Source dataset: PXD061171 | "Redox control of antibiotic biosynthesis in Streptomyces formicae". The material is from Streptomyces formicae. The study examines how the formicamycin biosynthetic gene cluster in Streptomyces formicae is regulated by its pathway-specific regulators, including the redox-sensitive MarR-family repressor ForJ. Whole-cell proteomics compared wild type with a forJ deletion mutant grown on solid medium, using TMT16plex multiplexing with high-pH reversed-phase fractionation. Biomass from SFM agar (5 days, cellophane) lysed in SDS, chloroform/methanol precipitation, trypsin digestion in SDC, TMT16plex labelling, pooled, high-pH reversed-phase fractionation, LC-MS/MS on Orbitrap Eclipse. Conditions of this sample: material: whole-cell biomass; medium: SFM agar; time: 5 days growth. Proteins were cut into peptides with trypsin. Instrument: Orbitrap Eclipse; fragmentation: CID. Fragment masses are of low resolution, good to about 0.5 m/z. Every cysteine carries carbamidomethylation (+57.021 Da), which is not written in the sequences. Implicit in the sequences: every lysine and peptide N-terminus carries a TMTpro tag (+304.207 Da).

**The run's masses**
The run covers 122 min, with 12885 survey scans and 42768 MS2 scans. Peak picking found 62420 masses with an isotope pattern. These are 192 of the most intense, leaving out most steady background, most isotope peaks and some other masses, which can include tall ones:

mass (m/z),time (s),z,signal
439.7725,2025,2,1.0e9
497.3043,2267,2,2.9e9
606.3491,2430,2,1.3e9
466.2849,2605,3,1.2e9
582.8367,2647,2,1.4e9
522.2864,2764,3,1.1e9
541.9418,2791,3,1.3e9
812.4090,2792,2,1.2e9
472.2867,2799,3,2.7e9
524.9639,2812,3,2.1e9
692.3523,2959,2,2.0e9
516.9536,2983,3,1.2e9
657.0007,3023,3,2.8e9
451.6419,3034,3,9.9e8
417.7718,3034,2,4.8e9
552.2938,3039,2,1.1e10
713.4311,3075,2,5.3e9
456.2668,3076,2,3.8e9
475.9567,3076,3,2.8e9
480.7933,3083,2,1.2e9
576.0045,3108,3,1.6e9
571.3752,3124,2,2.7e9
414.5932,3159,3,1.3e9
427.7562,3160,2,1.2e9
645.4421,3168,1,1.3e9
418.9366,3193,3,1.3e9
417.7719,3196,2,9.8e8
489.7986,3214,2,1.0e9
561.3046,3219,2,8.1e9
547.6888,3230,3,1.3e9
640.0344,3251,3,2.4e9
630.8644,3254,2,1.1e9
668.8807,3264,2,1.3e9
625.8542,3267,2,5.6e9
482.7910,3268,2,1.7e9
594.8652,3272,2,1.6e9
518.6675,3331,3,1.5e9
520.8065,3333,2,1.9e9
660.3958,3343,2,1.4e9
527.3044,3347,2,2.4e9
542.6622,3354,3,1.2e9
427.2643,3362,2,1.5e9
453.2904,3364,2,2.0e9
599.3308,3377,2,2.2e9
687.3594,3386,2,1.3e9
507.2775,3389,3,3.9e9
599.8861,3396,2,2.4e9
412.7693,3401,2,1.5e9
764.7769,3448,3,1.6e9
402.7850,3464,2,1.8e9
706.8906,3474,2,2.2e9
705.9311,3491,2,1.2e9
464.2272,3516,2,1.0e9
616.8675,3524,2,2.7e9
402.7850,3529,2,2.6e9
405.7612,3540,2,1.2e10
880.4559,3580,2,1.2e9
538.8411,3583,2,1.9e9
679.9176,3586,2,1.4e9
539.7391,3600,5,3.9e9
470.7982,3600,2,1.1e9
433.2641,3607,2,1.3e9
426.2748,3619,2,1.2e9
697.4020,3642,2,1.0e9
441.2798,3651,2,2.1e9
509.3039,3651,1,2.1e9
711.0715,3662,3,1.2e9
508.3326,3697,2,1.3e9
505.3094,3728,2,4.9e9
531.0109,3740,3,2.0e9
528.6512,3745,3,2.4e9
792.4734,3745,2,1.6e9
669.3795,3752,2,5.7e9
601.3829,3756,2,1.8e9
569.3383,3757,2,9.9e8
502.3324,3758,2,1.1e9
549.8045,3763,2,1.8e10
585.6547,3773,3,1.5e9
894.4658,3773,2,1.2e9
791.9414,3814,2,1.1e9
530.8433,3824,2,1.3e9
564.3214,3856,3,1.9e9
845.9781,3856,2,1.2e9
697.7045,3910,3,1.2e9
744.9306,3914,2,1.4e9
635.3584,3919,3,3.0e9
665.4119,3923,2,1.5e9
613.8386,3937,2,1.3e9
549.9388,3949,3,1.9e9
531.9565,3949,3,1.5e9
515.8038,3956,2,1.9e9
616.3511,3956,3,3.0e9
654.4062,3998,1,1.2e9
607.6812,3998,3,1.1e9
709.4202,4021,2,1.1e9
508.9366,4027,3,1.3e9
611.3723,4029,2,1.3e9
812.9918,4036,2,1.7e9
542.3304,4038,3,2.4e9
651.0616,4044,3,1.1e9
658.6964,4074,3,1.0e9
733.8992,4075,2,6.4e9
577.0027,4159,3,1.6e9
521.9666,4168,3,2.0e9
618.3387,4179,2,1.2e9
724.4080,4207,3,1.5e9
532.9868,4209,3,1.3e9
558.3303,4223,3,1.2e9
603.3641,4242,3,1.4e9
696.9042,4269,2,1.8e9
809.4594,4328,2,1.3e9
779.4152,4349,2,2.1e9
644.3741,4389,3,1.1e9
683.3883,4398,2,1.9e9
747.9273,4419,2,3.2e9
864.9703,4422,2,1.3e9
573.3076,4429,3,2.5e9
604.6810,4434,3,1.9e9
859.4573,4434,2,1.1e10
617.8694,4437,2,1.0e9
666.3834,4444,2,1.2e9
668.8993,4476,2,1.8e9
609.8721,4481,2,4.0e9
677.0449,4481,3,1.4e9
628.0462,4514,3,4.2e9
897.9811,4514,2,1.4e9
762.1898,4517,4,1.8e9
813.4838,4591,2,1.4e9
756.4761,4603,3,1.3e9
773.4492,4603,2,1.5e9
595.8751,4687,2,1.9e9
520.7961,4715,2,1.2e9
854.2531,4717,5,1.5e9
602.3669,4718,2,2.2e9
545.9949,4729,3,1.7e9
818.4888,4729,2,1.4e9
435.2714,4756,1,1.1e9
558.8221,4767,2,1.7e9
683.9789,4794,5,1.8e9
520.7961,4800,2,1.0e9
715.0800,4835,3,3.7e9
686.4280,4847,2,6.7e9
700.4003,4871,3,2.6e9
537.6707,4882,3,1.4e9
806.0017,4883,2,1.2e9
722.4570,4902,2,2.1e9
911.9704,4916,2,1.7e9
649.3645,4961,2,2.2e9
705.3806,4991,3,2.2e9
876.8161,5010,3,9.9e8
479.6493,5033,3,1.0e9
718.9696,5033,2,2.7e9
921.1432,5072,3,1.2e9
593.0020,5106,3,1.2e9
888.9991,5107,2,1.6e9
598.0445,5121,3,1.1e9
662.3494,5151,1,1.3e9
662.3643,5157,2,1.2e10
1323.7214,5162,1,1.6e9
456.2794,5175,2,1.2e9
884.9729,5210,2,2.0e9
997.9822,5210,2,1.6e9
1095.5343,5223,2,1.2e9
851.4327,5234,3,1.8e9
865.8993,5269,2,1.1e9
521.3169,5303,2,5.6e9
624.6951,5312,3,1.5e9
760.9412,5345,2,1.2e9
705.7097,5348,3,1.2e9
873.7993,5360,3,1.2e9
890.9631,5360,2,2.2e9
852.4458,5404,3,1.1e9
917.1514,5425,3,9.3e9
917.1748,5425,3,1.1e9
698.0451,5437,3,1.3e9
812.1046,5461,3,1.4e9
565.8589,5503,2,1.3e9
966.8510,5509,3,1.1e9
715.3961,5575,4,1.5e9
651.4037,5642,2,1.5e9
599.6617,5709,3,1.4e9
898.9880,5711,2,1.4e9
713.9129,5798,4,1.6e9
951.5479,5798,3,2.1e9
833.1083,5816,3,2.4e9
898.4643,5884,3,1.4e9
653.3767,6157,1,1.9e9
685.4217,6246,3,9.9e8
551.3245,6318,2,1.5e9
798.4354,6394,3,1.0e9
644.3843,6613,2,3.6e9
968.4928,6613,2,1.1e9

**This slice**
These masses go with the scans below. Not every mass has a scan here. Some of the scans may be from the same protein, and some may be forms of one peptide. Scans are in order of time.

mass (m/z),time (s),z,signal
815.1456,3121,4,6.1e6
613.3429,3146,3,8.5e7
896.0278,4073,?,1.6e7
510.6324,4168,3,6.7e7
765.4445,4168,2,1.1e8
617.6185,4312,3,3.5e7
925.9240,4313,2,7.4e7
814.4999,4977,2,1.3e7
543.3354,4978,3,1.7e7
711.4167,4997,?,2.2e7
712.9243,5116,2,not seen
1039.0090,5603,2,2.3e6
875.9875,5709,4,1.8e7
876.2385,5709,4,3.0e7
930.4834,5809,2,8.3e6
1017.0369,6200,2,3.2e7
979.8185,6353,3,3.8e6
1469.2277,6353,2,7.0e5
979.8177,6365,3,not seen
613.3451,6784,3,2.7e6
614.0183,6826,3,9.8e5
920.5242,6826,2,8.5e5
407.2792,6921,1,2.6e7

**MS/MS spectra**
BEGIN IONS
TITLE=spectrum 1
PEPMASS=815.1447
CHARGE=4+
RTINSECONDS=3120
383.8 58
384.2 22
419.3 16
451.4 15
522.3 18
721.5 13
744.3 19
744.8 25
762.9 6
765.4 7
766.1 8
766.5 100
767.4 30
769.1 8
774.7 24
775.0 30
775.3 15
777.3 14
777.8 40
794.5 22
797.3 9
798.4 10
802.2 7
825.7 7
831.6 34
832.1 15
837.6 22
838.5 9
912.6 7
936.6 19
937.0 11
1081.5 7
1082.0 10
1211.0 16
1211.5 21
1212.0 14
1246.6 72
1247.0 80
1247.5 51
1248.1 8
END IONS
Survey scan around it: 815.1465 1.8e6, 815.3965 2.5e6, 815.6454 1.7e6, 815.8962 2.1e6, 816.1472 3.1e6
Best match: YDAANHHVISNASCTTN[+0.9840]CVAPM[+15.9949]AK
ID confidence: tentative
Not ruled out: YDAANHHVISN[+0.9840]ASCTTNCVAPM[+15.9949]AK (speculative); YDAAN[+0.9840]HHVISNASCTTNCVAPM[+15.9949]AK (speculative)
Positional isomers that this scan does not fully resolve.
Annotation, taking the likeliest candidate: 766.5 = y4 | 1247.0 = b20++ | 383.8 = y4++ | 775.0 = b18+++ | 767.4 = y4 M+1 | 837.6 = y5 | 936.6 = y6 | 522.3 = y2 | 419.3 = y5++ | 1211.0 = b19++ | 451.4 = y1 | 721.5 = b17+++ | 838.5 = y5 M+1 | 1081.5 = b17++

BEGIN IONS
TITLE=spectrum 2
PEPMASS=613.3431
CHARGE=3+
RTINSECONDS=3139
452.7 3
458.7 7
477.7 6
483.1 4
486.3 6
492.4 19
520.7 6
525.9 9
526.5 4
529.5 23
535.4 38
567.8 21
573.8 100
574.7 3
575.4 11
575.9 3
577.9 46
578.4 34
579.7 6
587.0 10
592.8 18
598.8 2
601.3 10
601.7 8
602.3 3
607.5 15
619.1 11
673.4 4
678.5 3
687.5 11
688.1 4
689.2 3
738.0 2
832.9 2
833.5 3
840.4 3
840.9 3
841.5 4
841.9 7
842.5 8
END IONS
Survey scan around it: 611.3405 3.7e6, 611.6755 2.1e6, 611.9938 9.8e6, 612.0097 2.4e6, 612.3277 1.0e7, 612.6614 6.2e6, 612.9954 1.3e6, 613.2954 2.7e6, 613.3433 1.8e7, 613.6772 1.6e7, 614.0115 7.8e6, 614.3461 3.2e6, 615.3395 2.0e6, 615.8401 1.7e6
Best match: LKAEVSHTEDT
ID confidence: fair
Annotation: 573.8 = b10+++ | 535.4 = b9+++ | 492.4 = b8+++ | 607.5 = precursor-H2O+++ | 575.4 = b5++ | 687.5 = b7++ | 619.1 = b6++ | 525.9 = b4++ | 738.0 = b8++

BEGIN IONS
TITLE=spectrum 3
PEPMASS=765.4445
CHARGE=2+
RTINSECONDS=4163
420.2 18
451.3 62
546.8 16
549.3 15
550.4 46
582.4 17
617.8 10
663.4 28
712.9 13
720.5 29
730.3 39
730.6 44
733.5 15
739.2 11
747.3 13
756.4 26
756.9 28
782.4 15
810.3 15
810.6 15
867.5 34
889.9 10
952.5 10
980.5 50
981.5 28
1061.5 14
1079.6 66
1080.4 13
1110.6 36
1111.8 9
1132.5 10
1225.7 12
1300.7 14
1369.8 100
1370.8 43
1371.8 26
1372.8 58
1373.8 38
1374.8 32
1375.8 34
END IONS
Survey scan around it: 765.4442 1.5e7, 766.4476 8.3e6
Best match: DENFGIVK
ID confidence: firm
Annotation: 1079.6 = b7 | 451.3 = y1 | 980.5 = b6 | 550.4 = y2 | 1110.6 = y7 | 867.5 = y5 | 720.5 = y4 | 663.4 = y3 | 756.4 = precursor-H2O++ | 420.2 = b1 | 546.8 = y7-H2O++ | 810.3 = b4 | 549.3 = b2 | 782.4 = a4 | 1061.5 = b7-H2O | 1080.4 = b7 M+1 | 952.5 = a6

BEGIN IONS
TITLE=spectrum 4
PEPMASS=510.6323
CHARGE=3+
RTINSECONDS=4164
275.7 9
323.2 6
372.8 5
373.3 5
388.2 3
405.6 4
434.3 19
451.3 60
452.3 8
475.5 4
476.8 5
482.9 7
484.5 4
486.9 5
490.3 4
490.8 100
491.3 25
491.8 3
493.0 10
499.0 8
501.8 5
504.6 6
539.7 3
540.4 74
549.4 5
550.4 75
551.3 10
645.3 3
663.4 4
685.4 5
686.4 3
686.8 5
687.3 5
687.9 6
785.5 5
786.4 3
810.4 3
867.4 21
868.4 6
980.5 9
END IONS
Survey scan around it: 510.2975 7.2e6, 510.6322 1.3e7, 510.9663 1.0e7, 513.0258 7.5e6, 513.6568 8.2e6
Same neutral mass as scan 3, in a different charge state and at about the same time. The peaks in common include scan 3's b2, b4, b6, y1 and y2.
Best match: DENFGIVK
ID confidence: firm
Annotation: 490.8 = b6++ | 550.4 = y2 | 540.4 = b7++ | 451.3 = y1 | 491.3 = y6++ | 867.4 = b5 | 551.3 = y2 M+1 | 275.7 = y2++ | 980.5 = b6 | 452.3 = y1 M+1 | 868.4 = b5 M+1 | 549.4 = b2 | 405.6 = b4++ | 810.4 = b4 | 645.3 = b3-H2O

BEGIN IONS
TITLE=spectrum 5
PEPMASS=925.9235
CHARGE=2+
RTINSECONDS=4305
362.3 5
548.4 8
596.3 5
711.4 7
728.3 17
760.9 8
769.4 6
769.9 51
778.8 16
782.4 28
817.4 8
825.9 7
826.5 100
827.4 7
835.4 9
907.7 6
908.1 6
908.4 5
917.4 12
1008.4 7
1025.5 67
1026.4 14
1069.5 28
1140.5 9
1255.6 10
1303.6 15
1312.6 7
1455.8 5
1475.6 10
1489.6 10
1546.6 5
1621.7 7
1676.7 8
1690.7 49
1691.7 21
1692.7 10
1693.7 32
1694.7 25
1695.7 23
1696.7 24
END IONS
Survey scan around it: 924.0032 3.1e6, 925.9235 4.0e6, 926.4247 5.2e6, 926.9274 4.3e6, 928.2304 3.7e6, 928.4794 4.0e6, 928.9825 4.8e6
Best match: GWYDNEWGYSNR
ID confidence: firm
Annotation: 826.5 = b4 | 1025.5 = y8 | 782.4 = y6 | 1069.5 = b6 | 1303.6 = y10 | 1026.4 = y8 M+1 | 1489.6 = y11 | 1475.6 = b9 | 1255.6 = b7 | 1140.5 = y9 | 1676.7 = b11 | 548.4 = b2 | 827.4 = b4 M+1 | 1008.4 = y8-NH3 | 1312.6 = b8 | 711.4 = b3 | 362.3 = b1 | 596.3 = y5

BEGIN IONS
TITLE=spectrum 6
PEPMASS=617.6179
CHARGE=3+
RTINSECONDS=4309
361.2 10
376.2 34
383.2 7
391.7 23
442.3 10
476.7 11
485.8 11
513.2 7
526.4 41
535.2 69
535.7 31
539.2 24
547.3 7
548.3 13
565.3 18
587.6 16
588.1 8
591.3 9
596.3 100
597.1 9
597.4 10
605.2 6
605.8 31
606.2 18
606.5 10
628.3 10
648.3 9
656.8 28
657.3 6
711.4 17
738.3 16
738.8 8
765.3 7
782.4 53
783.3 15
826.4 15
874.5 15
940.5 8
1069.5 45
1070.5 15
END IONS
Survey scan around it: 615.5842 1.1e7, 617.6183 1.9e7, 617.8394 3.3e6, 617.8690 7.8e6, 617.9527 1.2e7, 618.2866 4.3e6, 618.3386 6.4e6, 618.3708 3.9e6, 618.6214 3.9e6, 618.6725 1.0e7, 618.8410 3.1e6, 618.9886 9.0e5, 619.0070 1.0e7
The same neutral mass as scan 5, at another charge and at about the same time. Recurring here: scan 5's b2, b3, b4, b6, y5 and y6.
Best match: GWYDNEWGYSNR
ID confidence: firm
Annotation: 596.3 = y5 | 535.2 = b6++ | 782.4 = y6 | 1069.5 = b6 | 526.4 = b6-H2O++ | 376.2 = y3 | 656.8 = b8++ | 539.2 = y4 | 391.7 = y6++ | 711.4 = b3 | 738.3 = b9++ | 783.3 = y6 M+1 | 1070.5 = b6 M+1 | 826.4 = b4 | 548.3 = b2 | 628.3 = b7++ | 940.5 = b5 | 765.3 = y6-NH3 | 513.2 = y8++

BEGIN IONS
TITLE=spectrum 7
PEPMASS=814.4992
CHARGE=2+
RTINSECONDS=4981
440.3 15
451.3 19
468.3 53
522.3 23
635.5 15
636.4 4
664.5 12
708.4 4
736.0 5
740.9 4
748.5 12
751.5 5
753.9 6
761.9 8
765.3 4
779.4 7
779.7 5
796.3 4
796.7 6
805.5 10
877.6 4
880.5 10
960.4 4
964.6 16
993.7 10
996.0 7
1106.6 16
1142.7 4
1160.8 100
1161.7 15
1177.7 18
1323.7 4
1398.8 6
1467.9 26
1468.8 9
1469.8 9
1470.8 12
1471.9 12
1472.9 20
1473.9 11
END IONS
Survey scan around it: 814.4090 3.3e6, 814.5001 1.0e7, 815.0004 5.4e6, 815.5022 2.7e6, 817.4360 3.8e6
Best match: YPVSEILAK
ID confidence: firm
Annotation: 1160.8 = y8 | 468.3 = b1 | 522.3 = y2 | 451.3 = y1 | 1177.7 = b8 | 1106.6 = b7 | 964.6 = y6 | 440.3 = a1 | 635.5 = y3 | 1161.7 = y8 M+1 | 664.5 = b3 | 748.5 = y4 | 993.7 = b6 | 805.5 = precursor-H2O++ | 880.5 = b5 | 751.5 = b4 | 1142.7 = y8-H2O | 877.6 = y5

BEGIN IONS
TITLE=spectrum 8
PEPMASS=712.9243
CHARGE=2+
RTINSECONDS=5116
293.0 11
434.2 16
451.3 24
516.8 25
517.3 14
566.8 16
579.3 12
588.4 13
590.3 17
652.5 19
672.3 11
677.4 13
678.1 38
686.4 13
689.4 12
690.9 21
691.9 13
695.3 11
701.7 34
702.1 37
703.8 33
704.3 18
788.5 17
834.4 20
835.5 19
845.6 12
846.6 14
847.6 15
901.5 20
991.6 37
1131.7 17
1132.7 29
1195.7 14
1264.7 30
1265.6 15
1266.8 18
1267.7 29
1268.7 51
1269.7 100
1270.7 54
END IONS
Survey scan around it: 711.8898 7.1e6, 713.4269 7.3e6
Best match: EGVVVLFTTR
ID confidence: firm
Annotation: 991.6 = y9 | 703.8 = precursor-H2O++ | 901.5 = b6 | 835.5 = y7 | 1131.7 = b8-H2O | 788.5 = b5 | 590.3 = b3 | 434.2 = b1 | 689.4 = b4

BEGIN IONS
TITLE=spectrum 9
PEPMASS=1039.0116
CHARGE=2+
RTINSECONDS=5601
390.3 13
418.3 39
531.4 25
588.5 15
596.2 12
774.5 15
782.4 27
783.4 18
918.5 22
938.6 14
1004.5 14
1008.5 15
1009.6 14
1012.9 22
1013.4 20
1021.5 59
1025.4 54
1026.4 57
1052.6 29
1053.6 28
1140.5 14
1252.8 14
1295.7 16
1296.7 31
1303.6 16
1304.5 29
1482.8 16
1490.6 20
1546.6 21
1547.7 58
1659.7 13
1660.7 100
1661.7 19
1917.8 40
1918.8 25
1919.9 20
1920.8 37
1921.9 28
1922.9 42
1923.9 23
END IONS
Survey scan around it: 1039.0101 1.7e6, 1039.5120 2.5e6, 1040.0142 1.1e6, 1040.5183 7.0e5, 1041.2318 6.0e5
Against scan 5, this peptide measures about 226.18 Da heavier. Recurring here: that scan's y5, y6, y8, y9 and y10. Moved by the same mass: that scan's b1 to 588.5 (b3 here), b2 to 774.5 (b4 here), b4 to 1052.6 (b6 here), b6 to 1295.7 (b8 here).
Best match: ILGWYDNEWGYSNR
ID confidence: firm
Annotation: 1025.4 = y8 | 418.3 = b1 | 1052.6 = b6 | 782.4 = y6 | 531.4 = b2 | 1546.6 = y12 | 1295.7 = b8 | 1303.6 = y10 | 774.5 = b4 | 588.5 = b3 | 1008.5 = y8-NH3 | 1140.5 = y9 | 390.3 = a1 | 1659.7 = y13 | 596.2 = y5

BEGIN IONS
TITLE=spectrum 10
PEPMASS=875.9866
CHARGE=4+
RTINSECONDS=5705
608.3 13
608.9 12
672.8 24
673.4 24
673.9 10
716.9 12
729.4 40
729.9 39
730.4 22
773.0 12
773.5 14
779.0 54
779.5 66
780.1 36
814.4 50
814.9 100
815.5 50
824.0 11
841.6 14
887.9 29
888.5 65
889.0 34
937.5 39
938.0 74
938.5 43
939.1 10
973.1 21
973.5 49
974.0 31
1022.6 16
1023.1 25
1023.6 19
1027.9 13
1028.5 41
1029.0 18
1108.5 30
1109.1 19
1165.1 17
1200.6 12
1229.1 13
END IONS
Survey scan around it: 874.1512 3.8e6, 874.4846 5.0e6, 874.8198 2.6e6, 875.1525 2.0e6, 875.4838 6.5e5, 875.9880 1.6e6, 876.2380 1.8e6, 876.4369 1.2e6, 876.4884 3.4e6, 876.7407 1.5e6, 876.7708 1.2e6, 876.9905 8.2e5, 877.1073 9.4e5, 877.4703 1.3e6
Best match: ALLEQGADIEIVAVN[+0.9840]DLGDTATTAHLLK
ID confidence: tentative
Annotation: 888.5 = y14++ | 814.4 = y4 | 937.5 = y15++ | 973.1 = y16++ | 1022.6 = y17++ | 841.6 = b5-H2O | 773.0 = y12++ | 1200.6 = y20++

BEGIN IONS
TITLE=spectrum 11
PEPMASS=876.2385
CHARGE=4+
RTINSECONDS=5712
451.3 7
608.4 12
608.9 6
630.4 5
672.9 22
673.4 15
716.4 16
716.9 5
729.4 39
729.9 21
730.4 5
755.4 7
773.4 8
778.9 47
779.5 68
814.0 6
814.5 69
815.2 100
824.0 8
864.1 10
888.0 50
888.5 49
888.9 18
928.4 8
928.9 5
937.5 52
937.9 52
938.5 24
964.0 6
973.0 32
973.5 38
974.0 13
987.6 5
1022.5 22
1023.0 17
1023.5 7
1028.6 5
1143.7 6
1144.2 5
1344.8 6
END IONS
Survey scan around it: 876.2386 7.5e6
Best match: ALLEQGADIEIVAVN[+0.9840]DLGDTATTAHLLK at M+1
ID confidence: good
Annotation: 814.5 = y4 | 937.9 = y15++ | 888.0 = y14++ | 729.4 = b11++ | 973.5 = y16++ | 1022.5 = y17++ | 672.9 = b10++ | 716.4 = y11++ | 608.4 = b9++ | 864.1 = b14++ | 773.4 = y12++ | 928.4 = y15-H2O++ | 451.3 = y1 | 964.0 = y16-H2O++ | 1143.7 = y19++ | 1344.8 = b10 | 987.6 = b7 | 630.4 = y9++

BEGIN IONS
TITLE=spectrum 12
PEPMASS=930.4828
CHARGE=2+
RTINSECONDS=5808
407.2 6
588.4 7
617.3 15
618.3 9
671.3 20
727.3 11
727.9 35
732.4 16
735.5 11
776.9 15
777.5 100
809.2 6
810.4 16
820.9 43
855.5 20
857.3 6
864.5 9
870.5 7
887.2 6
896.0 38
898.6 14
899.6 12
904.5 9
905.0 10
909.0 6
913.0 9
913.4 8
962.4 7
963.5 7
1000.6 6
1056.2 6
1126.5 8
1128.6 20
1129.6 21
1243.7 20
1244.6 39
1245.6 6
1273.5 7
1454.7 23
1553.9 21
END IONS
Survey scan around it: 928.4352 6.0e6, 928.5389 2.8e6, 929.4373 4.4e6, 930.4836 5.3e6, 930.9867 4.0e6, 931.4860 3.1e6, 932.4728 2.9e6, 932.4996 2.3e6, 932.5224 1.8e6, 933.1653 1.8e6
Best match: GILFYTEDPIVSSD
ID confidence: good
Annotation: 1243.7 = b8 | 1128.6 = b7 | 732.4 = y7 | 617.3 = y6 | 898.6 = b5 | 735.5 = b4 | 870.5 = a5 | 588.4 = b3 | 962.4 = y9 | 407.2 = y4

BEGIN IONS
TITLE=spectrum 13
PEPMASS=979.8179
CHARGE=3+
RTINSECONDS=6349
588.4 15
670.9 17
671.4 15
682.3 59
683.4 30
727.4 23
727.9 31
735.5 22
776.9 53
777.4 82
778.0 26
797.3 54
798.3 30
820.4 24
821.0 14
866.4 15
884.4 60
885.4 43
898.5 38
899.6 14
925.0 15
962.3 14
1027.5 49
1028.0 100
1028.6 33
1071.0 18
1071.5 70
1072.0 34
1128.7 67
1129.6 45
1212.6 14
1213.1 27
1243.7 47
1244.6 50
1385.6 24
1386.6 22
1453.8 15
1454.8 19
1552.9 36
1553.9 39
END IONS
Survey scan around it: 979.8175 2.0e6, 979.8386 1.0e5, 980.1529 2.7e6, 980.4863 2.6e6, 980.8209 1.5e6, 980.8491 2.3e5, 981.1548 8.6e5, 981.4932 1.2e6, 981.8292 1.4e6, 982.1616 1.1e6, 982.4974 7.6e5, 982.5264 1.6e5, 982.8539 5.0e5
Relative to scan 12, this peptide measures about 1077.48 Da heavier. Shared peaks include scan 12's b3, b4, b5 and b8.
Best match: GILFYTEDPIVSSDIVSDPASCTF
ID confidence: good
Annotation: 1028.0 = b16++ | 1071.5 = b17++ | 1128.7 = b18++ or b7 | 884.4 = y8 | 682.3 = y6 | 797.3 = y7 | 1243.7 = b8 | 885.4 = y8 M+1 | 1553.9 = b11 M+1 | 898.5 = b5 | 1552.9 = b11 | 798.3 = y7 M+1 | 683.4 = y6 M+1 | 1213.1 = b20++ | 820.4 = b12++ | 1385.6 = y13 | 727.4 = b10++ | 1386.6 = y13 M+1 | 735.5 = b4 | 670.9 = b9++ | 1453.8 = b10 | 588.4 = b3 | 866.4 = y8-H2O | 899.6 = b5 M+1

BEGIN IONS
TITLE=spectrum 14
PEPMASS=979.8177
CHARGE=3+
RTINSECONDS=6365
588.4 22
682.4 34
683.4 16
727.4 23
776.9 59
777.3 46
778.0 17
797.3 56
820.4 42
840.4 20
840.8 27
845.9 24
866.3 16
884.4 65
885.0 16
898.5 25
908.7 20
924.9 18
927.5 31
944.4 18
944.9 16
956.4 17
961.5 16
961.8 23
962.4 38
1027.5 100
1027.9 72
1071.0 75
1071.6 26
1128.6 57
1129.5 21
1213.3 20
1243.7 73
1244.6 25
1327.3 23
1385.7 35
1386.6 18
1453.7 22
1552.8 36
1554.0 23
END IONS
The same precursor as scan 13 and at about the same time. Recurring here: scan 13's b10++, b11, b12++, b17++, y6, y7, y8 and y13.
Best match: GILFYTEDPIVSSDIVSDPASCTF
ID confidence: good
Annotation: 1027.5 = b16++ | 1071.0 = b17++ | 1243.7 = b8 | 884.4 = y8 | 1128.6 = b7 or b18++ | 797.3 = y7 | 820.4 = b12++ | 1552.8 = b11 | 1385.7 = y13 | 682.4 = y6 | 898.5 = b5 | 1244.6 = b8 M+1 | 1327.3 = b22-H2O++ | 1554.0 = b11 M+1 | 727.4 = b10++ | 1453.7 = b10 | 588.4 = b3 | 683.4 = y6 M+1 | 866.3 = y8-H2O

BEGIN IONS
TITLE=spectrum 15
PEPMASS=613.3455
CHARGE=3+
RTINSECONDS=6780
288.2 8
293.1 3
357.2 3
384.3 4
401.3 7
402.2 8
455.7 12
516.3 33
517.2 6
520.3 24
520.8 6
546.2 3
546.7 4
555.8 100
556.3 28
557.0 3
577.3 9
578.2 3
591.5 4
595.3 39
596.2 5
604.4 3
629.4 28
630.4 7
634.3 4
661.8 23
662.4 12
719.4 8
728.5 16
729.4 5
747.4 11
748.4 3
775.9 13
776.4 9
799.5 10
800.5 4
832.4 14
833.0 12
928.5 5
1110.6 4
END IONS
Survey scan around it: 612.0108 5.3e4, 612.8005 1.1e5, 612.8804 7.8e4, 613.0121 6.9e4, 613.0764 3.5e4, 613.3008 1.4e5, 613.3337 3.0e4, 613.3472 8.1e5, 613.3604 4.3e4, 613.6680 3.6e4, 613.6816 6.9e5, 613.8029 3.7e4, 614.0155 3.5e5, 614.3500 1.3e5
Best match: EAELYEAVLDLLR
ID confidence: firm
Annotation: 555.8 = b7++ | 516.3 = y4 | 629.4 = y5 | 520.3 = b6++ | 661.8 = b9++ | 728.5 = y6 | 832.4 = b12++ | 775.9 = b11++ | 455.7 = y8-H2O++ or b5++ | 747.4 = b4 | 799.5 = y7 | 719.4 = b10++ or a4 | 288.2 = y2 | 401.3 = y3 | 630.4 = y5 M+1 | 517.2 = y4 M+1 | 928.5 = y8 | 634.3 = b3 | 800.5 = y7 M+1 | 1110.6 = b7 | 384.3 = y3-NH3 | 546.2 = y9++ | 748.4 = b4 M+1

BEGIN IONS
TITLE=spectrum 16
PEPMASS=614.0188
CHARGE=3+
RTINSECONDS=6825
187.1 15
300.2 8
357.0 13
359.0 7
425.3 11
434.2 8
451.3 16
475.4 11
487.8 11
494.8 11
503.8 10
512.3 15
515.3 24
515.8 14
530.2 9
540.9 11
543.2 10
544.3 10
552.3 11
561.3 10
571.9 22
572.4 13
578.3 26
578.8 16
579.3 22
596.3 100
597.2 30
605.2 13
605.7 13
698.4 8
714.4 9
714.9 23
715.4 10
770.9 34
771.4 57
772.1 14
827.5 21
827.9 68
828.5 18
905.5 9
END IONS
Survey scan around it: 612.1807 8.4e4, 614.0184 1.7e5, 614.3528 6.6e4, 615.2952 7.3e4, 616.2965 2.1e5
Best match: EFLTAYIDAVILPA
ID confidence: good
Annotation: 827.9 = b12++ | 771.4 = b11++ | 714.9 = b10++ | 571.9 = b7++ | 512.3 = y5 | 187.1 = y2 | 434.2 = b1 | 300.2 = y3 | 698.4 = y7

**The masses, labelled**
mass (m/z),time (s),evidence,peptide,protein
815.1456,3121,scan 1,YDAANHHVISNASCTTN[+0.9840]CVAPM[+15.9949]AK (site uncertain),NAD-dependent glyceraldehyde-3-phosphate dehydrogenase (A0A291Q5A1)
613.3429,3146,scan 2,LKAEVSHTEDT (uncertain),"NAD-dependent glyceraldehyde-3-phosphate dehydrogenase (A0A291Q5A1), if the peptide is right"
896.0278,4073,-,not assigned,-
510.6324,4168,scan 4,DENFGIVK,NAD-dependent glyceraldehyde-3-phosphate dehydrogenase (A0A291Q5A1)
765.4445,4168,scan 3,DENFGIVK,NAD-dependent glyceraldehyde-3-phosphate dehydrogenase (A0A291Q5A1)
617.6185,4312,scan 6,GWYDNEWGYSNR,NAD-dependent glyceraldehyde-3-phosphate dehydrogenase (A0A291Q5A1)
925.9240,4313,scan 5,GWYDNEWGYSNR,NAD-dependent glyceraldehyde-3-phosphate dehydrogenase (A0A291Q5A1)
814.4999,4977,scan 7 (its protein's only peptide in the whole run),YPVSEILAK,maltose alpha-D-glucosyltransferase (A0A291QGE8) (rests on one peptide)
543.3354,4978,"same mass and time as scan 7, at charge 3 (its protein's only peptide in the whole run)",YPVSEILAK,maltose alpha-D-glucosyltransferase (A0A291QGE8) (rests on one peptide)
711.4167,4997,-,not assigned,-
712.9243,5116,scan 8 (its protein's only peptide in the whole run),EGVVVLFTTR,Putative transcriptional regulator (A0A291QK90) (rests on one peptide)
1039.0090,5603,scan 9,ILGWYDNEWGYSNR,NAD-dependent glyceraldehyde-3-phosphate dehydrogenase (A0A291Q5A1)
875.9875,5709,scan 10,ALLEQGADIEIVAVN[+0.9840]DLGDTATTAHLLK (only a guess),"NAD-dependent glyceraldehyde-3-phosphate dehydrogenase (A0A291Q5A1), if the peptide is right"
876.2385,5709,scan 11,ALLEQGADIEIVAVN[+0.9840]DLGDTATTAHLLK at M+1,NAD-dependent glyceraldehyde-3-phosphate dehydrogenase (A0A291Q5A1)
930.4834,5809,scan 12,GILFYTEDPIVSSD,NAD-dependent glyceraldehyde-3-phosphate dehydrogenase (A0A291Q5A1)
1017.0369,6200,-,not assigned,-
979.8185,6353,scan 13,GILFYTEDPIVSSDIVSDPASCTF,NAD-dependent glyceraldehyde-3-phosphate dehydrogenase (A0A291Q5A1)
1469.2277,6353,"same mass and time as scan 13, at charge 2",GILFYTEDPIVSSDIVSDPASCTF,NAD-dependent glyceraldehyde-3-phosphate dehydrogenase (A0A291Q5A1)
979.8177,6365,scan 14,GILFYTEDPIVSSDIVSDPASCTF,NAD-dependent glyceraldehyde-3-phosphate dehydrogenase (A0A291Q5A1)
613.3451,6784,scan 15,EAELYEAVLDLLR,"Transcriptional regulator, TetR family (A0A291QA88)"
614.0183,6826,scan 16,EFLTAYIDAVILPA,"Transcriptional regulator, TetR family (A0A291QA88)"
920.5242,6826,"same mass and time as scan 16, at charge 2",EFLTAYIDAVILPA,"Transcriptional regulator, TetR family (A0A291QA88)"
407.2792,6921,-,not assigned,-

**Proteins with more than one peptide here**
- Scans 1, 3, 4, 5, 6, 9, 11, 12, 13 and 14: 7 peptides of NAD-dependent glyceraldehyde-3-phosphate dehydrogenase (KY5_1871c, A0A291Q5A1). These scans cover residues 20-47, 140-163, 166-173, 273-296 and 311-324 of its 336 residues. Scans 2 and 10 may belong here too.
- Scans 15 and 16: 2 peptides of Transcriptional regulator, TetR family (KY5_3367c, A0A291QA88). These scans cover residues 17-29 and 180-193 of its 196 residues.